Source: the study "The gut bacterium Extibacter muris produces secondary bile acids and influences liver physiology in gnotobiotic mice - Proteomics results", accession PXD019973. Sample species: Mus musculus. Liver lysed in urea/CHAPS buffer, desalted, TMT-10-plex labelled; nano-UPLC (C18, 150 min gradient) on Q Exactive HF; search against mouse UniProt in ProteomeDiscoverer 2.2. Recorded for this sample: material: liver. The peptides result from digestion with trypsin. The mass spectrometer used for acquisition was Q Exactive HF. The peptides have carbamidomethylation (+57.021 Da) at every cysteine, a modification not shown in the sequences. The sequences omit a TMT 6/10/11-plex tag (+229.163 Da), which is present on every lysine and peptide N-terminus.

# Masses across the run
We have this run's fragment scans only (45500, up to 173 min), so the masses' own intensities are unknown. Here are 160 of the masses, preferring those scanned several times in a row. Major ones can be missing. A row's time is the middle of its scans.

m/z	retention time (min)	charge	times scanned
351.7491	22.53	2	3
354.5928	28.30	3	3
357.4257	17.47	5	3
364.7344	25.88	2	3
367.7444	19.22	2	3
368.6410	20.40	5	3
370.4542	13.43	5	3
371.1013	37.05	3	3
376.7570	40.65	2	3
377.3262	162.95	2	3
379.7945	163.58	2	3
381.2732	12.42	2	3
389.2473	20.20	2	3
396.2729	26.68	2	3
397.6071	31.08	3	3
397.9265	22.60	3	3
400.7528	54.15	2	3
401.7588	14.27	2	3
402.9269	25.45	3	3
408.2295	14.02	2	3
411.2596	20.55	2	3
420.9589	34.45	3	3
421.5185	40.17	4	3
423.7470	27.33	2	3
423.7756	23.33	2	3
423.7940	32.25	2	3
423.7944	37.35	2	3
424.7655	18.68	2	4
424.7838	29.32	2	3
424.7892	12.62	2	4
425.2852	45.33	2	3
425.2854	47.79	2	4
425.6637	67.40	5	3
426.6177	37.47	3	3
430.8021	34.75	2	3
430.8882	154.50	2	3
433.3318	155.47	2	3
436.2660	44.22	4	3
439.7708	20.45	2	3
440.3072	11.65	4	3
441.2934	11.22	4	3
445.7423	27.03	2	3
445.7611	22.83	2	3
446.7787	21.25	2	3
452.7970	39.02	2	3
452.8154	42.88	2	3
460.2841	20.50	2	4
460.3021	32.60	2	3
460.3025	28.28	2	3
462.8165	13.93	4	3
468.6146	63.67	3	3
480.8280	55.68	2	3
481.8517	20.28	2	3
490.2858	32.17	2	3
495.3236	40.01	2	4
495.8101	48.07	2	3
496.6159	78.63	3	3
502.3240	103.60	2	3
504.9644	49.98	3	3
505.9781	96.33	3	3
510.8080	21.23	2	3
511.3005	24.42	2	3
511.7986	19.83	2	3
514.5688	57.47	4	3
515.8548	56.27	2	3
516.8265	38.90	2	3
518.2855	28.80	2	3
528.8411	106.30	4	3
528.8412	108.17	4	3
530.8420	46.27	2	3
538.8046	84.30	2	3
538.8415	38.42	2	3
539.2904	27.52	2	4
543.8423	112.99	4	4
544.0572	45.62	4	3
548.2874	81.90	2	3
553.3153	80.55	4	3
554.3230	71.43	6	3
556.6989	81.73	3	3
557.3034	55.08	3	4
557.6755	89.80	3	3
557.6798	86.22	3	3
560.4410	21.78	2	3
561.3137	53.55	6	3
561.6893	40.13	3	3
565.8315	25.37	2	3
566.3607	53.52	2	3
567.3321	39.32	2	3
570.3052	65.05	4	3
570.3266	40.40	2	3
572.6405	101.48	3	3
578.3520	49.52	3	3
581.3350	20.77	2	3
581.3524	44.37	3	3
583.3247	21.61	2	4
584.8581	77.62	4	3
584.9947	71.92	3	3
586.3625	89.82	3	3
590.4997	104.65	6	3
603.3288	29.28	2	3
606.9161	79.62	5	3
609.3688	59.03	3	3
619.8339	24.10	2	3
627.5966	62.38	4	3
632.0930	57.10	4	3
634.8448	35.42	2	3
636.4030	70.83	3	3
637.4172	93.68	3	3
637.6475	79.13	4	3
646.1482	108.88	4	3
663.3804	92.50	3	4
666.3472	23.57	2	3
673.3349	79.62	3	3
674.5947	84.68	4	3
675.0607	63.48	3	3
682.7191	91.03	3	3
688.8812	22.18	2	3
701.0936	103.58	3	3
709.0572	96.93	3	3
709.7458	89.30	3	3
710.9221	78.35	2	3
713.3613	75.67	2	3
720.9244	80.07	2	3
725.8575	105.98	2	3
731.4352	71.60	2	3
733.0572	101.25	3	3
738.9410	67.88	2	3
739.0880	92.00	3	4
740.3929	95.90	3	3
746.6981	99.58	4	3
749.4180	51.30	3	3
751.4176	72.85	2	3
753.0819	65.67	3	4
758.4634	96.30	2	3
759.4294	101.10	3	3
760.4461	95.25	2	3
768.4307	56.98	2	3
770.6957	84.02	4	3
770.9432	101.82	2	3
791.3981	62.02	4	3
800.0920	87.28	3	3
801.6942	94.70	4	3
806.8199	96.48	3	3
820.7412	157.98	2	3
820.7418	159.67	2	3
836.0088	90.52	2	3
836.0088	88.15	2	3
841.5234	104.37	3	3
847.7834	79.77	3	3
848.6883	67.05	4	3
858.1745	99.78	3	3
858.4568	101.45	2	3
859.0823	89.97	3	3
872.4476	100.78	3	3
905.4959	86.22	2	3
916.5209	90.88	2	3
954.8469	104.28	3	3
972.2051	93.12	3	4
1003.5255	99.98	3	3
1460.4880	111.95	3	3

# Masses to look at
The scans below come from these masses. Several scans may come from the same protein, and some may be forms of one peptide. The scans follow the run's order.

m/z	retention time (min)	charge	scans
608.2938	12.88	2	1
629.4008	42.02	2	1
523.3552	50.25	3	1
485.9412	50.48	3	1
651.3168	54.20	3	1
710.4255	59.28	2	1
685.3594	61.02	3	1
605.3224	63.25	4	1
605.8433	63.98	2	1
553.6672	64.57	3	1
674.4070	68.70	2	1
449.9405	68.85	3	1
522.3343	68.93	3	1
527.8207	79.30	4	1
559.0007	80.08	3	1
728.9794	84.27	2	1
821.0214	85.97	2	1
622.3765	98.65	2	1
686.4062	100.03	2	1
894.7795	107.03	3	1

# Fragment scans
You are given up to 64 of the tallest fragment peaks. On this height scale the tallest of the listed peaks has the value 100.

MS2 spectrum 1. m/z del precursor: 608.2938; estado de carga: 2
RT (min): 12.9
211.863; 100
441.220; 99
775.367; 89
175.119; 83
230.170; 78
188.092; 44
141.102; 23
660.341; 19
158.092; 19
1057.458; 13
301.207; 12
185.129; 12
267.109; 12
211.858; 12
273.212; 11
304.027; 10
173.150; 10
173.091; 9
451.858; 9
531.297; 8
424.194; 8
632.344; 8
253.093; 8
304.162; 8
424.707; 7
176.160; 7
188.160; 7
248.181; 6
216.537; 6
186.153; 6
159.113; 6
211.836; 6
Likeliest peptide: ATEEDHER
Probability: 99%
Source protein: ELKS/Rab6-interacting/CAST family member 1 (Erc1, Q99MI1)
Peak labels: y1 = 175.119 | y2 = 304.162 | y3 = 441.220 | b1 = 301.207 | b3 = 531.297 | b4 = 660.341 | b5 = 775.367 | y1-NH3 = 158.092 | y3-NH3 = 424.194 | a1 = 273.212 | a4 = 632.344 | internal DH = 253.093 | internal HE = 267.109 | tag ion = 230.170

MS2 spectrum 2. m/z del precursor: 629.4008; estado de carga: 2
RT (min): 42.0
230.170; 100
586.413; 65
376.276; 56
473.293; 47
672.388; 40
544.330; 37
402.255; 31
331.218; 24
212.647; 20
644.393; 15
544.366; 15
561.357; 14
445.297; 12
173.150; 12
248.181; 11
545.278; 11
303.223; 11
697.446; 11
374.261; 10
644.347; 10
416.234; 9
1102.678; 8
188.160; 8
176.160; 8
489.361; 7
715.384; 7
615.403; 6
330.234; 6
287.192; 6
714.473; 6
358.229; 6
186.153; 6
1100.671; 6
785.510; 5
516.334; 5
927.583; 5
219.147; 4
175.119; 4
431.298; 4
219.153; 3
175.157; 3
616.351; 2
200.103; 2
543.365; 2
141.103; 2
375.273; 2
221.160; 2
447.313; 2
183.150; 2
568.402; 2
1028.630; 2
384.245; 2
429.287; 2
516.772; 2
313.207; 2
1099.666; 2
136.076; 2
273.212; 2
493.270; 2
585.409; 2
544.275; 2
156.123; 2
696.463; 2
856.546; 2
Likeliest peptide: TAAAQPLK
Probability: 99%
Source protein: Triokinase/FMN cyclase (Tkfc, Q8VC30)
Peak labels: y1 = 376.276 | y2 = 489.361 | y3 = 586.413 | y4 = 714.473 | y5 = 785.510 | y6 = 856.546 | y7 = 927.583 | b1 = 331.218 | b2 = 402.255 | b3 = 473.293 | b4 = 544.330 | b5 = 672.388 | y3-H2O = 568.402 | y4-H2O = 696.463 | y4-NH3 = 697.446 | b2-H2O = 384.245 | a1 = 303.223 | a2 = 374.261 | a3 = 445.297 | a4 = 516.334 | a5 = 644.393 | internal AQ = 200.103 | tag ion = 230.170

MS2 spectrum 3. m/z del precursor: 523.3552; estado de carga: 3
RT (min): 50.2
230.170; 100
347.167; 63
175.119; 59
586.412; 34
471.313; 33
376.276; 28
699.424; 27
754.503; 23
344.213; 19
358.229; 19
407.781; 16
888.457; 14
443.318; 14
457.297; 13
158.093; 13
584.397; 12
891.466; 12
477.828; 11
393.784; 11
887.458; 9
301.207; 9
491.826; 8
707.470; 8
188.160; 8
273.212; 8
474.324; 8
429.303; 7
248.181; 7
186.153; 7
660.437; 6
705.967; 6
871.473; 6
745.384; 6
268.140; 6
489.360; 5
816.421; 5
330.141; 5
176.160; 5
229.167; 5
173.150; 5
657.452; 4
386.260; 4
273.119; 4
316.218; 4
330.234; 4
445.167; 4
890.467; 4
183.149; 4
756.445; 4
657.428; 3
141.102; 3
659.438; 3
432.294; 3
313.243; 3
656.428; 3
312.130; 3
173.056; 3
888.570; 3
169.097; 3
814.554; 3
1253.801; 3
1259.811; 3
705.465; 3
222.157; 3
Likeliest peptide: NLKPAPIK
Probability: 99%
Source protein: Pregnancy zone protein (Pzp, Q61838)
Peak labels: y1 = 376.276 | y2 = 489.360 | y3 = 586.412 | y4 = 657.452 | y5 = 754.503 | b1 = 344.213 | b2 = 457.297 | b3 = 814.554 | b3++ = 407.781 | b5++ = 491.826 | a1 = 316.218 | a2 = 429.303 | tag ion = 230.170

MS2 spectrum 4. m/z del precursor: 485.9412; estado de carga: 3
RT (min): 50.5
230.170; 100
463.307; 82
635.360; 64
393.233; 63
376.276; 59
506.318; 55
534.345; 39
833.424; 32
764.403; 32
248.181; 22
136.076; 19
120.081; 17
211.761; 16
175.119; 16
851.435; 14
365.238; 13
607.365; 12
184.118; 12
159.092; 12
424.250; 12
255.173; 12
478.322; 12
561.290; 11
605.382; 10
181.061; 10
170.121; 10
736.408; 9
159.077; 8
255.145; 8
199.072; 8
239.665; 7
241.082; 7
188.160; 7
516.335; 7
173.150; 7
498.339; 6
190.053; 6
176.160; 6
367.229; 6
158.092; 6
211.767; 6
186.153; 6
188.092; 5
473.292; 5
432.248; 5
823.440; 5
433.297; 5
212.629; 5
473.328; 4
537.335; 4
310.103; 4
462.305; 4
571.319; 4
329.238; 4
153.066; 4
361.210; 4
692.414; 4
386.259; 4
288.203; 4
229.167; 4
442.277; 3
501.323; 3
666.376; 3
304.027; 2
Likeliest peptide: YIEESAASK
Probability: 99%
Source protein: Mitochondrial proton/calcium exchanger protein (Letm1, Q9Z2I0)
Peak labels: y1 = 376.276 | y2 = 463.307 | y3 = 534.345 | y4 = 605.382 | y5 = 692.414 | b1 = 393.233 | b2 = 506.318 | b3 = 635.360 | b4 = 764.403 | b5 = 851.435 | y3-H2O = 516.335 | b5-H2O = 833.424 | a1 = 365.238 | a2 = 478.322 | a3 = 607.365 | a4 = 736.408 | a5 = 823.440 | internal SA = 159.077 | immonium Y = 136.076 | tag ion = 230.170

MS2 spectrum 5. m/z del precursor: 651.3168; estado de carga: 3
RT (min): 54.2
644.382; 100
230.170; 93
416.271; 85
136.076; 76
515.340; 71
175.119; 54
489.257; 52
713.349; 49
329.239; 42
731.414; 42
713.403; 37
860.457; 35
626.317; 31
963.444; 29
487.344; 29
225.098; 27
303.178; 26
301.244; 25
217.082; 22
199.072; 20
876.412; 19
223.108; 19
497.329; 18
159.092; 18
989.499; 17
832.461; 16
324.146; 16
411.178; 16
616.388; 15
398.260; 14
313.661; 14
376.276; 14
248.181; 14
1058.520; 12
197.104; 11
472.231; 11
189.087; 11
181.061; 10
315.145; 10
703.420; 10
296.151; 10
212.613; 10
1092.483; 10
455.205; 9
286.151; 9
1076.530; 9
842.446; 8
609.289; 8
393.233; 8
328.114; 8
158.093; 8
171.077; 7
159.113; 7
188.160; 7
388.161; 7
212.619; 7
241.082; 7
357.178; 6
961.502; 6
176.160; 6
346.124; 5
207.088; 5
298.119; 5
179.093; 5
Likeliest peptide: VSVESEESYSHWQR
Probability: 99%
Source protein: Sulfite oxidase, mitochondrial (Suox, Q8R086)
Peak labels: y1 = 175.119 | y2 = 303.178 | y3 = 489.257 | y4 = 626.317 | y4++ = 313.661 | y5 = 713.349 | y5++ = 357.178 | y6 = 876.412 | y7 = 963.444 | y8 = 1092.483 | b1 = 329.239 | b2 = 416.271 | b3 = 515.340 | b4 = 644.382 | b5 = 731.414 | b6 = 860.457 | b7 = 989.499 | b8 = 1076.530 | y1-NH3 = 158.093 | y2-NH3 = 286.151 | y3-NH3 = 472.231 | y4-NH3 = 609.289 | b2-H2O = 398.260 | b3-H2O = 497.329 | b5-H2O = 713.403 | b6-H2O = 842.446 | b8-H2O = 1058.520 | a1 = 301.244 | a3 = 487.344 | a4 = 616.388 | a5 = 703.420 | a6 = 832.461 | a7 = 961.502 | internal ES-CO = 189.087 | internal SH-CO = 197.104 | internal ES-H2O = 199.072 | internal SH-H2O = 207.088 | internal ES = 217.082 | internal SH = 225.098 | internal HW-CO = 296.151 | internal WQ = 315.145 | internal HW = 324.146 | internal ESE-H2O = 328.114 | internal ESE = 346.124 | internal YSH = 388.161 | internal SHW = 411.178 | immonium Y = 136.076 | immonium W = 159.092 | tag ion = 230.170

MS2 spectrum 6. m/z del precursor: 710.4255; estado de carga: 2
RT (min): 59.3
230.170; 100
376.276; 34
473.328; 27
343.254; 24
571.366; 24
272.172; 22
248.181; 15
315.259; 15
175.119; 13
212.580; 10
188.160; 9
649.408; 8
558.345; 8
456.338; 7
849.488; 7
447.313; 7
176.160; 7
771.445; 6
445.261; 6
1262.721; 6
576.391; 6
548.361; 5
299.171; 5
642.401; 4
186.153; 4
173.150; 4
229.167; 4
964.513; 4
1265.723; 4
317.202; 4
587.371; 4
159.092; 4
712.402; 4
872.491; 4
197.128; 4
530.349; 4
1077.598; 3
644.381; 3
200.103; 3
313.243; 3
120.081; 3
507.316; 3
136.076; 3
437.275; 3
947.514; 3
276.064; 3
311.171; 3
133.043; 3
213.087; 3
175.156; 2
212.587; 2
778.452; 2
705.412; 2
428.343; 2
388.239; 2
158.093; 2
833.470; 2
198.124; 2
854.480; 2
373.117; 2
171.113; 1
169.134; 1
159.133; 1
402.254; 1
Likeliest peptide: LIDAETTAK
Probability: 99%
Source protein: Triokinase/FMN cyclase (Tkfc, Q8VC30)
Peak labels: y1 = 376.276 | y2 = 447.313 | y3 = 548.361 | y4 = 649.408 | y5 = 778.452 | y6 = 849.488 | y7 = 964.513 | y8 = 1077.598 | b1 = 343.254 | b2 = 456.338 | b3 = 571.366 | b4 = 642.401 | b5 = 771.445 | b6 = 872.491 | y3-H2O = 530.349 | b6-H2O = 854.480 | a1 = 315.259 | a2 = 428.343 | tag ion = 230.170

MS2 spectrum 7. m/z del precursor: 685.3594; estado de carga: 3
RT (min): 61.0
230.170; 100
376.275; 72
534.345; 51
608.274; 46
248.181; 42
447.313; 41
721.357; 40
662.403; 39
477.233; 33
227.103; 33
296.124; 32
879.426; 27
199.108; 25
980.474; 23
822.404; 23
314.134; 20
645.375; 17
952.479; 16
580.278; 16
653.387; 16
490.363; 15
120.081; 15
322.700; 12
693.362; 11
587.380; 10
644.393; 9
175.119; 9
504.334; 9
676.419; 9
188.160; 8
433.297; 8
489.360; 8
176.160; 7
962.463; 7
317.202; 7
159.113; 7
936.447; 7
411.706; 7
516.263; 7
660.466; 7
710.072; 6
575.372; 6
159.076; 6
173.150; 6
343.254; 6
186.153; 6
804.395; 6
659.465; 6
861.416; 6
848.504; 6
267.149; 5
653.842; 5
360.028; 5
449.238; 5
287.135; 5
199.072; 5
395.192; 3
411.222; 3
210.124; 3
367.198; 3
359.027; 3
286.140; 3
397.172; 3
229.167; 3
Likeliest peptide: SCMLTGTPESVQSAK
Probability: 99%
Source protein: Far upstream element-binding protein 1 (Fubp1, Q91WJ8)
Peak labels: y1 = 376.275 | y2 = 447.313 | y3 = 534.345 | y4 = 662.403 | y6 = 848.504 | b1 = 317.202 | b2 = 477.233 | b3 = 608.274 | b4 = 721.357 | b5 = 822.404 | b6 = 879.426 | b7 = 980.474 | y4-H2O = 644.393 | y4-NH3 = 645.375 | y4-H2O++ = 322.700 | b5-H2O = 804.395 | b6-H2O = 861.416 | b7-H2O = 962.463 | a2 = 449.238 | a3 = 580.278 | a4 = 693.362 | a7 = 952.479 | internal TG = 159.076 | internal TP = 199.108 | internal PE = 227.103 | internal QSA = 287.135 | internal PES-H2O = 296.124 | internal PES = 314.134 | tag ion = 230.170

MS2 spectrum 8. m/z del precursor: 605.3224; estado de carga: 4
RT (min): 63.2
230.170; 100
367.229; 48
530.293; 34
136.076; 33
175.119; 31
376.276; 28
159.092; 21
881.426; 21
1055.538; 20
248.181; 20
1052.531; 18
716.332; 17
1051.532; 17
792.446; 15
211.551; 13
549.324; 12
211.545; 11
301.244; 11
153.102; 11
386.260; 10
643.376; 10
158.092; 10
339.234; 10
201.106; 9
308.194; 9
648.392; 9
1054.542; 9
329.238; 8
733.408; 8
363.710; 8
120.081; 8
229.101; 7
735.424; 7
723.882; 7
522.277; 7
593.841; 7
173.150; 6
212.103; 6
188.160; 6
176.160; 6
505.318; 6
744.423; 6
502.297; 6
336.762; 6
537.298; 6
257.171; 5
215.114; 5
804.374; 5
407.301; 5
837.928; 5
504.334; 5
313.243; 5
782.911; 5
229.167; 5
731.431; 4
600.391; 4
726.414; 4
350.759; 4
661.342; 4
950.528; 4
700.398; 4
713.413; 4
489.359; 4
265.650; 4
Likeliest peptide: HYITPMMELKPNAGSDR
Probability: 99%
Source protein: Ran-specific GTPase-activating protein (Ranbp1, P34022)
Peak labels: y1 = 175.119 | y7 = 716.332 | y8++ = 537.298 | y9++ = 593.841 | y11++ = 723.882 | y13++ = 837.928 | b1 = 367.229 | b2 = 530.293 | b2++ = 265.650 | b3 = 643.376 | b4 = 744.423 | y1-NH3 = 158.092 | b4-H2O = 726.414 | b4-H2O++ = 363.710 | a1 = 339.234 | a2 = 502.297 | internal ELK = 600.391 | internal MELK = 731.431 | immonium Y = 136.076 | tag ion = 230.170

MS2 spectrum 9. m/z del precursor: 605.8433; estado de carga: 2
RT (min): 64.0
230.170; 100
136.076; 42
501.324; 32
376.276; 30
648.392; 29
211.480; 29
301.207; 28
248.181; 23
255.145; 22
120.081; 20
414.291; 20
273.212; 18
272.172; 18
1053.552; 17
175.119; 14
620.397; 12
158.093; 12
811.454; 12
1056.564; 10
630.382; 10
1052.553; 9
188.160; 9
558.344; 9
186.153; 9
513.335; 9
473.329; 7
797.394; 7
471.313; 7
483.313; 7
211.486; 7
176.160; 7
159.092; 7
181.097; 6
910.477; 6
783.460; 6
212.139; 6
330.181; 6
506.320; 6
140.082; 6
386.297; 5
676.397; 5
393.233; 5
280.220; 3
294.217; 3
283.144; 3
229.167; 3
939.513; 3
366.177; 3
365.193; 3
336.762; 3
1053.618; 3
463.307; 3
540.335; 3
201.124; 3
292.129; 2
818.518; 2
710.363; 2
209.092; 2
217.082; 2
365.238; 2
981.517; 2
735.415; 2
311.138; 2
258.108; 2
Likeliest peptide: ALSFYQPR
Probability: 99%
Source protein: Pregnancy zone protein (Pzp, Q61838)
Peak labels: y1 = 175.119 | y2 = 272.172 | y5 = 710.363 | y6 = 797.394 | y7 = 910.477 | b1 = 301.207 | b2 = 414.291 | b3 = 501.324 | b4 = 648.392 | b5 = 811.454 | b6 = 939.513 | y1-NH3 = 158.093 | y2-NH3 = 255.145 | b3-H2O = 483.313 | b4-H2O = 630.382 | a1 = 273.212 | a2 = 386.297 | a3 = 473.329 | a4 = 620.397 | a5 = 783.460 | internal LS = 201.124 | internal FY-CO = 283.144 | internal YQ = 292.129 | internal FY = 311.138 | immonium F = 120.081 | immonium Y = 136.076 | tag ion = 230.170

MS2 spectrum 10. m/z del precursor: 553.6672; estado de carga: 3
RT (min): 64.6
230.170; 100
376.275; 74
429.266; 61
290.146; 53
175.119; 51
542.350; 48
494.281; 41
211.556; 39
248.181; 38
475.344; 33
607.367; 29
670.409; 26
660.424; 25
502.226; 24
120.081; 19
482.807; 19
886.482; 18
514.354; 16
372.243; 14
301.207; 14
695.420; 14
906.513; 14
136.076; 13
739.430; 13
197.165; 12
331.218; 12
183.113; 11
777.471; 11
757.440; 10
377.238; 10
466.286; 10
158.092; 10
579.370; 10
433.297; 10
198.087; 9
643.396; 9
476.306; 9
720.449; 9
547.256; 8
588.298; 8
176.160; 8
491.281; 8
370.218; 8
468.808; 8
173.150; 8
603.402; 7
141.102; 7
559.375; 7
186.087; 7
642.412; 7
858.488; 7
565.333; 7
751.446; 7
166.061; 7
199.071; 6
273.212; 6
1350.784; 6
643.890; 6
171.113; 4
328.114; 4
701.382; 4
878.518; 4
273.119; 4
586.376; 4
Likeliest peptide: AAGLQSEIGQVK
Probability: 99%
Source protein: ELKS/Rab6-interacting/CAST family member 1 (Erc1, Q99MI1)
Peak labels: y1 = 376.275 | y2 = 475.344 | y3 = 603.402 | y4 = 660.424 | b1 = 301.207 | b2 = 372.243 | b3 = 429.266 | b4 = 542.350 | b5 = 670.409 | b6 = 757.440 | b7 = 886.482 | y3-NH3 = 586.376 | y4-H2O = 642.412 | y4-NH3 = 643.396 | b6-H2O = 739.430 | a1 = 273.212 | a4 = 514.354 | a7 = 858.488 | tag ion = 230.170
Likely co-fragmented peptide: TYIIGELHPDDR (3+), giving y1 = 175.119 | y2 = 290.146 | b2 = 494.281 | y4 = 502.226 | b3 = 607.367 | b4 = 720.449 | b5 = 777.471 | b6 = 906.513

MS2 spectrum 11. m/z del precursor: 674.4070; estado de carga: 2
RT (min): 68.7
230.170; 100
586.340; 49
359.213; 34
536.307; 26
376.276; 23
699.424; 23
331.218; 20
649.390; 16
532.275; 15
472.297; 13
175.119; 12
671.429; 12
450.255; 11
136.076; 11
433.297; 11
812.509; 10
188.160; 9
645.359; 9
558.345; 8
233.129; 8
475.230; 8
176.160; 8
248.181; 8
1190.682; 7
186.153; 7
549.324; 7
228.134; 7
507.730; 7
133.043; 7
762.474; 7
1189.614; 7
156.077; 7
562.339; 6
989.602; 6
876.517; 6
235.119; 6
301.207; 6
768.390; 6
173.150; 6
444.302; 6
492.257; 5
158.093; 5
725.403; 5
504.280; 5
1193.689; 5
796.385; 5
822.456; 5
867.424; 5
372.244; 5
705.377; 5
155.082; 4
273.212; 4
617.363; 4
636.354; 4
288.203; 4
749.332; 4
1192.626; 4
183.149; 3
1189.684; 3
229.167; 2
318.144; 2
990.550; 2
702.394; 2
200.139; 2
Likeliest peptide: ELNIICK
Probability: 99%
Source protein: Sulfite oxidase, mitochondrial (Suox, Q8R086)
Peak labels: y1 = 376.276 | y2 = 536.307 | y3 = 649.390 | y4 = 762.474 | y5 = 876.517 | y6 = 989.602 | b1 = 359.213 | b2 = 472.297 | b3 = 586.340 | b4 = 699.424 | b5 = 812.509 | a1 = 331.218 | a2 = 444.302 | a3 = 558.345 | a4 = 671.429 | immonium C(cam) = 133.043 | tag ion = 230.170
Likely co-fragmented peptide: AACLPLPGYR (2+), giving y1 = 175.119 | b2 = 372.244 | y4 = 492.257 | b3 = 532.275 | b4 = 645.359 | y6 = 702.394

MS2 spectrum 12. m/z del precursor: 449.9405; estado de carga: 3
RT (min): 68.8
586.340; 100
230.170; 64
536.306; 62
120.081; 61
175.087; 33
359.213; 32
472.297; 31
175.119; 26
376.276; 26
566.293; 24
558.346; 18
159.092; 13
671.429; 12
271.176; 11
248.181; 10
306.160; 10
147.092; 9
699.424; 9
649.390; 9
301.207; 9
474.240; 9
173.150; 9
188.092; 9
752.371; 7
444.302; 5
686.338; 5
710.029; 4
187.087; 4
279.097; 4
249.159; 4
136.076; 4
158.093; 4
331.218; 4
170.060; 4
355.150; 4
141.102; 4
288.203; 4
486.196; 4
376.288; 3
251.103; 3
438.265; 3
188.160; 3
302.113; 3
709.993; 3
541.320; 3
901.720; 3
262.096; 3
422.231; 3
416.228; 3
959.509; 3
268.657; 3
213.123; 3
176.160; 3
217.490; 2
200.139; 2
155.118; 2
Same neutral mass as scan 11, at another charge and at about the same time. Recurring here: scan 11's b1, b2, b3, b4, y1, y2 and y3.
Likeliest peptide: ELNIICK
Probability: 99%
Source protein: Sulfite oxidase, mitochondrial (Suox, Q8R086)
Peak labels: y1 = 376.276 | y2 = 536.306 | y2++ = 268.657 | y3 = 649.390 | b1 = 359.213 | b2 = 472.297 | b3 = 586.340 | b4 = 699.424 | a1 = 331.218 | a2 = 444.302 | a3 = 558.346 | a4 = 671.429 | tag ion = 230.170

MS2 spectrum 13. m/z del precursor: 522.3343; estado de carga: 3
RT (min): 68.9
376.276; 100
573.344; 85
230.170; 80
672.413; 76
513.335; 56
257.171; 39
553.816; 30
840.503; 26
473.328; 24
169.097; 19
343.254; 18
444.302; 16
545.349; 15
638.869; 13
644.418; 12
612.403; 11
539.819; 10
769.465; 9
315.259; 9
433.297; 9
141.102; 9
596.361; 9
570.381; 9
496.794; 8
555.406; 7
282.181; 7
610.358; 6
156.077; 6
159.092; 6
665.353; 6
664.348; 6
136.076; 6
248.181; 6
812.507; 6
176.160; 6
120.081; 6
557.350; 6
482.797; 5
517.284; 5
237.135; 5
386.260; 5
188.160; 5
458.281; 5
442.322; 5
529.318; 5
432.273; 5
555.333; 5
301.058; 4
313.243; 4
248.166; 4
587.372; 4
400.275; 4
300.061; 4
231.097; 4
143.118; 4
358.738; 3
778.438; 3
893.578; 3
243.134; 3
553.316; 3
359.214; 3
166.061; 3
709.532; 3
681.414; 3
Likeliest peptide: LTEVPALVHK
Probability: 99%
Source protein: Pregnancy zone protein (Pzp, Q61838)
Peak labels: y1 = 376.276 | y2 = 513.335 | y2++ = 257.171 | y3 = 612.403 | y6 = 893.578 | b1 = 343.254 | b2 = 444.302 | b3 = 573.344 | b4 = 672.413 | b5 = 769.465 | b6 = 840.503 | b3-H2O = 555.333 | a1 = 315.259 | a3 = 545.349 | a4 = 644.418 | a6 = 812.507 | internal PA-CO = 141.102 | internal PA = 169.097 | internal TE = 231.097 | internal VH = 237.135 | internal PAL = 282.181 | tag ion = 230.170

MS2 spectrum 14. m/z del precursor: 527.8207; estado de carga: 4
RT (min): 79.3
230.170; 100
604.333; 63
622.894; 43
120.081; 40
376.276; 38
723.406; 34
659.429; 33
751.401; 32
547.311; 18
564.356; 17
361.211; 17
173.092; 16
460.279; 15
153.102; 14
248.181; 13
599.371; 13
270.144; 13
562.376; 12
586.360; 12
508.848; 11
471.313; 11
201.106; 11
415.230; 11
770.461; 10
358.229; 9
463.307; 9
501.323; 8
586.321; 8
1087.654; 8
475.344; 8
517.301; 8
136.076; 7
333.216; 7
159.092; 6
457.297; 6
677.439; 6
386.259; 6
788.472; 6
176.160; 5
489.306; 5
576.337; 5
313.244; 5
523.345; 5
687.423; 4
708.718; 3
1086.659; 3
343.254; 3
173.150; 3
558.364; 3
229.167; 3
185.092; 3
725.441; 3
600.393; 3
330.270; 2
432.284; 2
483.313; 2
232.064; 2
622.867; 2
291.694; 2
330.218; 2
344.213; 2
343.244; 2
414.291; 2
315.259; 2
Likeliest peptide: MVSGFIPMKPSVK
Probability: 99%
Source protein: Pregnancy zone protein (Pzp, Q61838)
Peak labels: y1 = 376.276 | y2 = 475.344 | y3 = 562.376 | y4 = 659.429 | y4++ = 330.218 | y5++ = 508.848 | y7++ = 622.894 | b1 = 361.211 | b2 = 460.279 | b3 = 547.311 | b4 = 604.333 | b5 = 751.401 | b4-H2O = 586.321 | a1 = 333.216 | a2 = 432.284 | a4 = 576.337 | a5 = 723.406 | internal PS = 185.092 | internal MK = 489.306 | internal PMK = 586.360 | immonium F = 120.081 | tag ion = 230.170

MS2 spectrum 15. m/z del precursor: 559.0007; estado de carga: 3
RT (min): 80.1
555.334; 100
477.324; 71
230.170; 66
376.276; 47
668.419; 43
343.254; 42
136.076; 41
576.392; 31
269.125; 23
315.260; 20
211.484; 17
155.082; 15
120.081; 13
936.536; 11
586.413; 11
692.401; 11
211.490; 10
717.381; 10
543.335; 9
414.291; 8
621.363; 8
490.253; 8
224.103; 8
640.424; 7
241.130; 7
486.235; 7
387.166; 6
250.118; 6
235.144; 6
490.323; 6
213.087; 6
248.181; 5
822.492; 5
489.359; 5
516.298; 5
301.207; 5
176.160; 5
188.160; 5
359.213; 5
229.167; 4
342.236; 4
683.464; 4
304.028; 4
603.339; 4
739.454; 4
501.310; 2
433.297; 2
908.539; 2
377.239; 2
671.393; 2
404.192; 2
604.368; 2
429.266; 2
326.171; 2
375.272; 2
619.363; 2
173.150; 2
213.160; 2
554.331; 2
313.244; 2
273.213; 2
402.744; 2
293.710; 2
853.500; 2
Likeliest peptide: LPDLPGNYVTK
Probability: 99%
Source protein: Pregnancy zone protein (Pzp, Q61838)
Peak labels: y1 = 376.276 | y2 = 477.324 | y3 = 576.392 | y4 = 739.454 | y5 = 853.500 | b1 = 343.254 | b3 = 555.334 | b4 = 668.419 | b6 = 822.492 | b7 = 936.536 | a1 = 315.260 | a4 = 640.424 | a7 = 908.539 | internal PG = 155.082 | internal PD = 213.087 | internal PGN = 269.125 | internal PDL = 326.171 | immonium Y = 136.076 | tag ion = 230.170

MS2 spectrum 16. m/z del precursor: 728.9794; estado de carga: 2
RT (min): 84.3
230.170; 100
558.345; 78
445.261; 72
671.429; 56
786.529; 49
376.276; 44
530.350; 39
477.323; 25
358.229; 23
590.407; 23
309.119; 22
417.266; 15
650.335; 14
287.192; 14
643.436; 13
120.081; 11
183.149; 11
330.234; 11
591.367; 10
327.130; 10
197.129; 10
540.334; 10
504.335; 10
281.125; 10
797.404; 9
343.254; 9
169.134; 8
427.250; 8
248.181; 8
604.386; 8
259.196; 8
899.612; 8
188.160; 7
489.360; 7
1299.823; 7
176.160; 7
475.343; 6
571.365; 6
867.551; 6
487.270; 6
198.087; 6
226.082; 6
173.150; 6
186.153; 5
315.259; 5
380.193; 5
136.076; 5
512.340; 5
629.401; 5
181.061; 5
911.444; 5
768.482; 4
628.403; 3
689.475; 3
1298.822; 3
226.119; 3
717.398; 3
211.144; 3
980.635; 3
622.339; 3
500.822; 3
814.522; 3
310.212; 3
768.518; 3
Likeliest peptide: GASLLPVLTK
Probability: 99%
Source protein: Triokinase/FMN cyclase (Tkfc, Q8VC30)
Peak labels: y1 = 376.276 | y2 = 477.323 | y3 = 590.407 | y4 = 689.475 | y5 = 786.529 | y6 = 899.612 | b1 = 287.192 | b2 = 358.229 | b3 = 445.261 | b4 = 558.345 | b5 = 671.429 | b6 = 768.482 | b7 = 867.551 | b8 = 980.635 | y5-H2O = 768.518 | b3-H2O = 427.250 | b4-H2O = 540.334 | a1 = 259.196 | a2 = 330.234 | a3 = 417.266 | a4 = 530.350 | a5 = 643.436 | internal PV-CO = 169.134 | internal LP-CO = 183.149 | internal PV = 197.129 | internal LP = 211.144 | internal LPV = 310.212 | tag ion = 230.170

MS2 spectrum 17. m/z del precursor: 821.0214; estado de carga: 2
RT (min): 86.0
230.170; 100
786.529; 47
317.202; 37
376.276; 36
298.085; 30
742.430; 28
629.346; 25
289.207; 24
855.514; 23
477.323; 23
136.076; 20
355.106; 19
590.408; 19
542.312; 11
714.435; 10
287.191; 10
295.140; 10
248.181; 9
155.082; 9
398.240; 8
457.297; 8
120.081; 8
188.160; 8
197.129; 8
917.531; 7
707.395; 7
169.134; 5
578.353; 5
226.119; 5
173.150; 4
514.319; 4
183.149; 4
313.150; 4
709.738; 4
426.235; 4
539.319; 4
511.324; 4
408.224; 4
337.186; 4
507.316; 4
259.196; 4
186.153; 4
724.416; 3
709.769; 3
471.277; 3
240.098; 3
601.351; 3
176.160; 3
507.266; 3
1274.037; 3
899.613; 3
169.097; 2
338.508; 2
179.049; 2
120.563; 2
Compared with scan 16, the neutral mass is about 184.08 Da heavier. The peaks in common include scan 16's y1, y2, y3, y5 and y6. Moved by the same mass: scan 16's b1 to 471.277 (b3 here), b2 to 542.312 (b4 here), b3 to 629.346 (b5 here), b4 to 742.430 (b6 here), b5 to 855.514 (b7 here).
Likeliest peptide: SPGASLLPVLTK
Probability: 99%
Source protein: Triokinase/FMN cyclase (Tkfc, Q8VC30)
Peak labels: y1 = 376.276 | y2 = 477.323 | y3 = 590.408 | y5 = 786.529 | y6 = 899.613 | b1 = 317.202 | b3 = 471.277 | b4 = 542.312 | b5 = 629.346 | b6 = 742.430 | b7 = 855.514 | b6-H2O = 724.416 | a1 = 289.207 | a4 = 514.319 | a5 = 601.351 | a6 = 714.435 | internal PG = 155.082 | internal PV-CO = 169.134 | internal PV = 197.129 | internal PGA = 226.119 | internal PGAS = 313.150 | internal PGASL = 426.235 | internal PGASLL = 539.319 | tag ion = 230.170

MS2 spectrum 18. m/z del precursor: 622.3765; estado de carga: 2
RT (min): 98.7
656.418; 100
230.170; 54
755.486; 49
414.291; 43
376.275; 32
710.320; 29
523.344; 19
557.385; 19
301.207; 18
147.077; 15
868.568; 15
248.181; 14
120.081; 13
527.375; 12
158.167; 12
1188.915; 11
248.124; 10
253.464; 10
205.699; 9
Likeliest peptide: AILEVLQTQ
Probability: 99%
Source protein: Triokinase/FMN cyclase (Tkfc, Q8VC30)
Peak labels: y1 = 147.077 | y2 = 248.124 | b1 = 301.207 | b2 = 414.291 | b3 = 527.375 | b4 = 656.418 | b5 = 755.486 | b6 = 868.568 | tag ion = 230.170

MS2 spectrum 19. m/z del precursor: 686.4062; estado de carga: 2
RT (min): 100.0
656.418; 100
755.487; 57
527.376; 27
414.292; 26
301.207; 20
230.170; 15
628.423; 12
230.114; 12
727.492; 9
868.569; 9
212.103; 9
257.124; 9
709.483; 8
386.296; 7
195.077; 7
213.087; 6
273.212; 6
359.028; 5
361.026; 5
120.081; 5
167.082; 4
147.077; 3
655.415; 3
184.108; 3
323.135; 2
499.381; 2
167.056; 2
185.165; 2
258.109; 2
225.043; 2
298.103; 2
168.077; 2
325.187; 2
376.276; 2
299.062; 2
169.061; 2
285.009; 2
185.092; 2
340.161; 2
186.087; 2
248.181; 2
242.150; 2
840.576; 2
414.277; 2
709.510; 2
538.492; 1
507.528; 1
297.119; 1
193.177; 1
Against scan 18, the neutral mass is about 128.06 Da heavier. The peaks in common include scan 18's b1, b2, b3, b4, b5 and b6.
Likeliest peptide: AILEVLQTQGA
Probability: 99%
Source protein: Triokinase/FMN cyclase (Tkfc, Q8VC30)
Peak labels: y2 = 147.077 | b1 = 301.207 | b2 = 414.292 | b3 = 527.376 | b4 = 656.418 | b5 = 755.487 | b6 = 868.569 | y3-H2O = 257.124 | y3-NH3 = 258.109 | a1 = 273.212 | a2 = 386.296 | a3 = 499.381 | a4 = 628.423 | a5 = 727.492 | a6 = 840.576 | internal QG = 186.087 | internal QT-H2O = 212.103 | internal QT = 230.114 | internal LQ = 242.150 | tag ion = 230.170

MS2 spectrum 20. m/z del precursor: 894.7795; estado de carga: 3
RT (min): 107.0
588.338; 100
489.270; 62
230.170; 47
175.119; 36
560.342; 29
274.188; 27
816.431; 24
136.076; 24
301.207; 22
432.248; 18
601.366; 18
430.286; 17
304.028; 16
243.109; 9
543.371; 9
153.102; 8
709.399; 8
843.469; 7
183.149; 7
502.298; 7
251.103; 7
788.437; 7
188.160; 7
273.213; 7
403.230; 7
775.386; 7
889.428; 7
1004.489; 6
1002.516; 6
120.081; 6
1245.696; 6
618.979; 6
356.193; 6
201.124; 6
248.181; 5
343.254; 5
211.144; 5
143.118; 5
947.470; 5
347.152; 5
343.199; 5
Likeliest peptide: AMGVPMMGLDYSDEINQVVEVR
Probability: 99%
Source protein: Pregnancy zone protein (Pzp, Q61838)
Peak labels: y1 = 175.119 | y2 = 274.188 | y3 = 403.230 | y4 = 502.298 | y5 = 601.366 | y7 = 843.469 | b1 = 301.207 | b2 = 432.248 | b3 = 489.270 | b4 = 588.338 | b6 = 816.431 | b7 = 947.470 | b8 = 1004.489 | a1 = 273.213 | a4 = 560.342 | a6 = 788.437 | internal NQ = 243.109 | internal YS = 251.103 | internal INQ = 356.193 | immonium Y = 136.076 | tag ion = 230.170

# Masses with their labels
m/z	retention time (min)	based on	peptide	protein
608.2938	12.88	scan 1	ATEEDHER	Erc1
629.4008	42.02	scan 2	TAAAQPLK	Tkfc
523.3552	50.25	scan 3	NLKPAPIK	Pzp
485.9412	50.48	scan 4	YIEESAASK	Letm1
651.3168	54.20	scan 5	VSVESEESYSHWQR	Suox
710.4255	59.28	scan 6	LIDAETTAK	Tkfc
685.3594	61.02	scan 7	SCMLTGTPESVQSAK	Fubp1
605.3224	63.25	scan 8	HYITPMMELKPNAGSDR	Ranbp1
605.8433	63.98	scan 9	ALSFYQPR	Pzp
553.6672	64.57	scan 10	AAGLQSEIGQVK	Erc1
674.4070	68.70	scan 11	ELNIICK	Suox
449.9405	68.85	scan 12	ELNIICK	Suox
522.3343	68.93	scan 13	LTEVPALVHK	Pzp
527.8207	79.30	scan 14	MVSGFIPMKPSVK	Pzp
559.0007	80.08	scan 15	LPDLPGNYVTK	Pzp
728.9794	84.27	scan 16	GASLLPVLTK	Tkfc
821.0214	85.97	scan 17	SPGASLLPVLTK	Tkfc
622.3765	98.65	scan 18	AILEVLQTQ	Tkfc
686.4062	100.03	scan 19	AILEVLQTQGA	Tkfc
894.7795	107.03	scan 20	AMGVPMMGLDYSDEINQVVEVR	Pzp

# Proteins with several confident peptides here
- Scans 1 and 10: 2 peptides of ELKS/Rab6-interacting/CAST family member 1 (Erc1, Q99MI1). These scans cover residues 325-332 and 461-472 of its 1120 residues.
- Scans 2, 6, 16, 17, 18 and 19: 6 peptides of Triokinase/FMN cyclase (Tkfc, Q8VC30). These scans cover residues 326-334, 456-463, 511-522 and 568-578 of its 578 residues.
- Scans 3, 9, 13, 14, 15 and 20: 6 peptides of Pregnancy zone protein (Pzp, Q61838). These scans cover residues 719-740, 899-908, 1206-1213, 1323-1333, 1404-1416 and 1460-1467 of its 1495 residues.
- Scans 5, 11 and 12: 2 peptides of Sulfite oxidase, mitochondrial (Suox, Q8R086). These scans cover residues 385-398 and 504-510 of its 546 residues.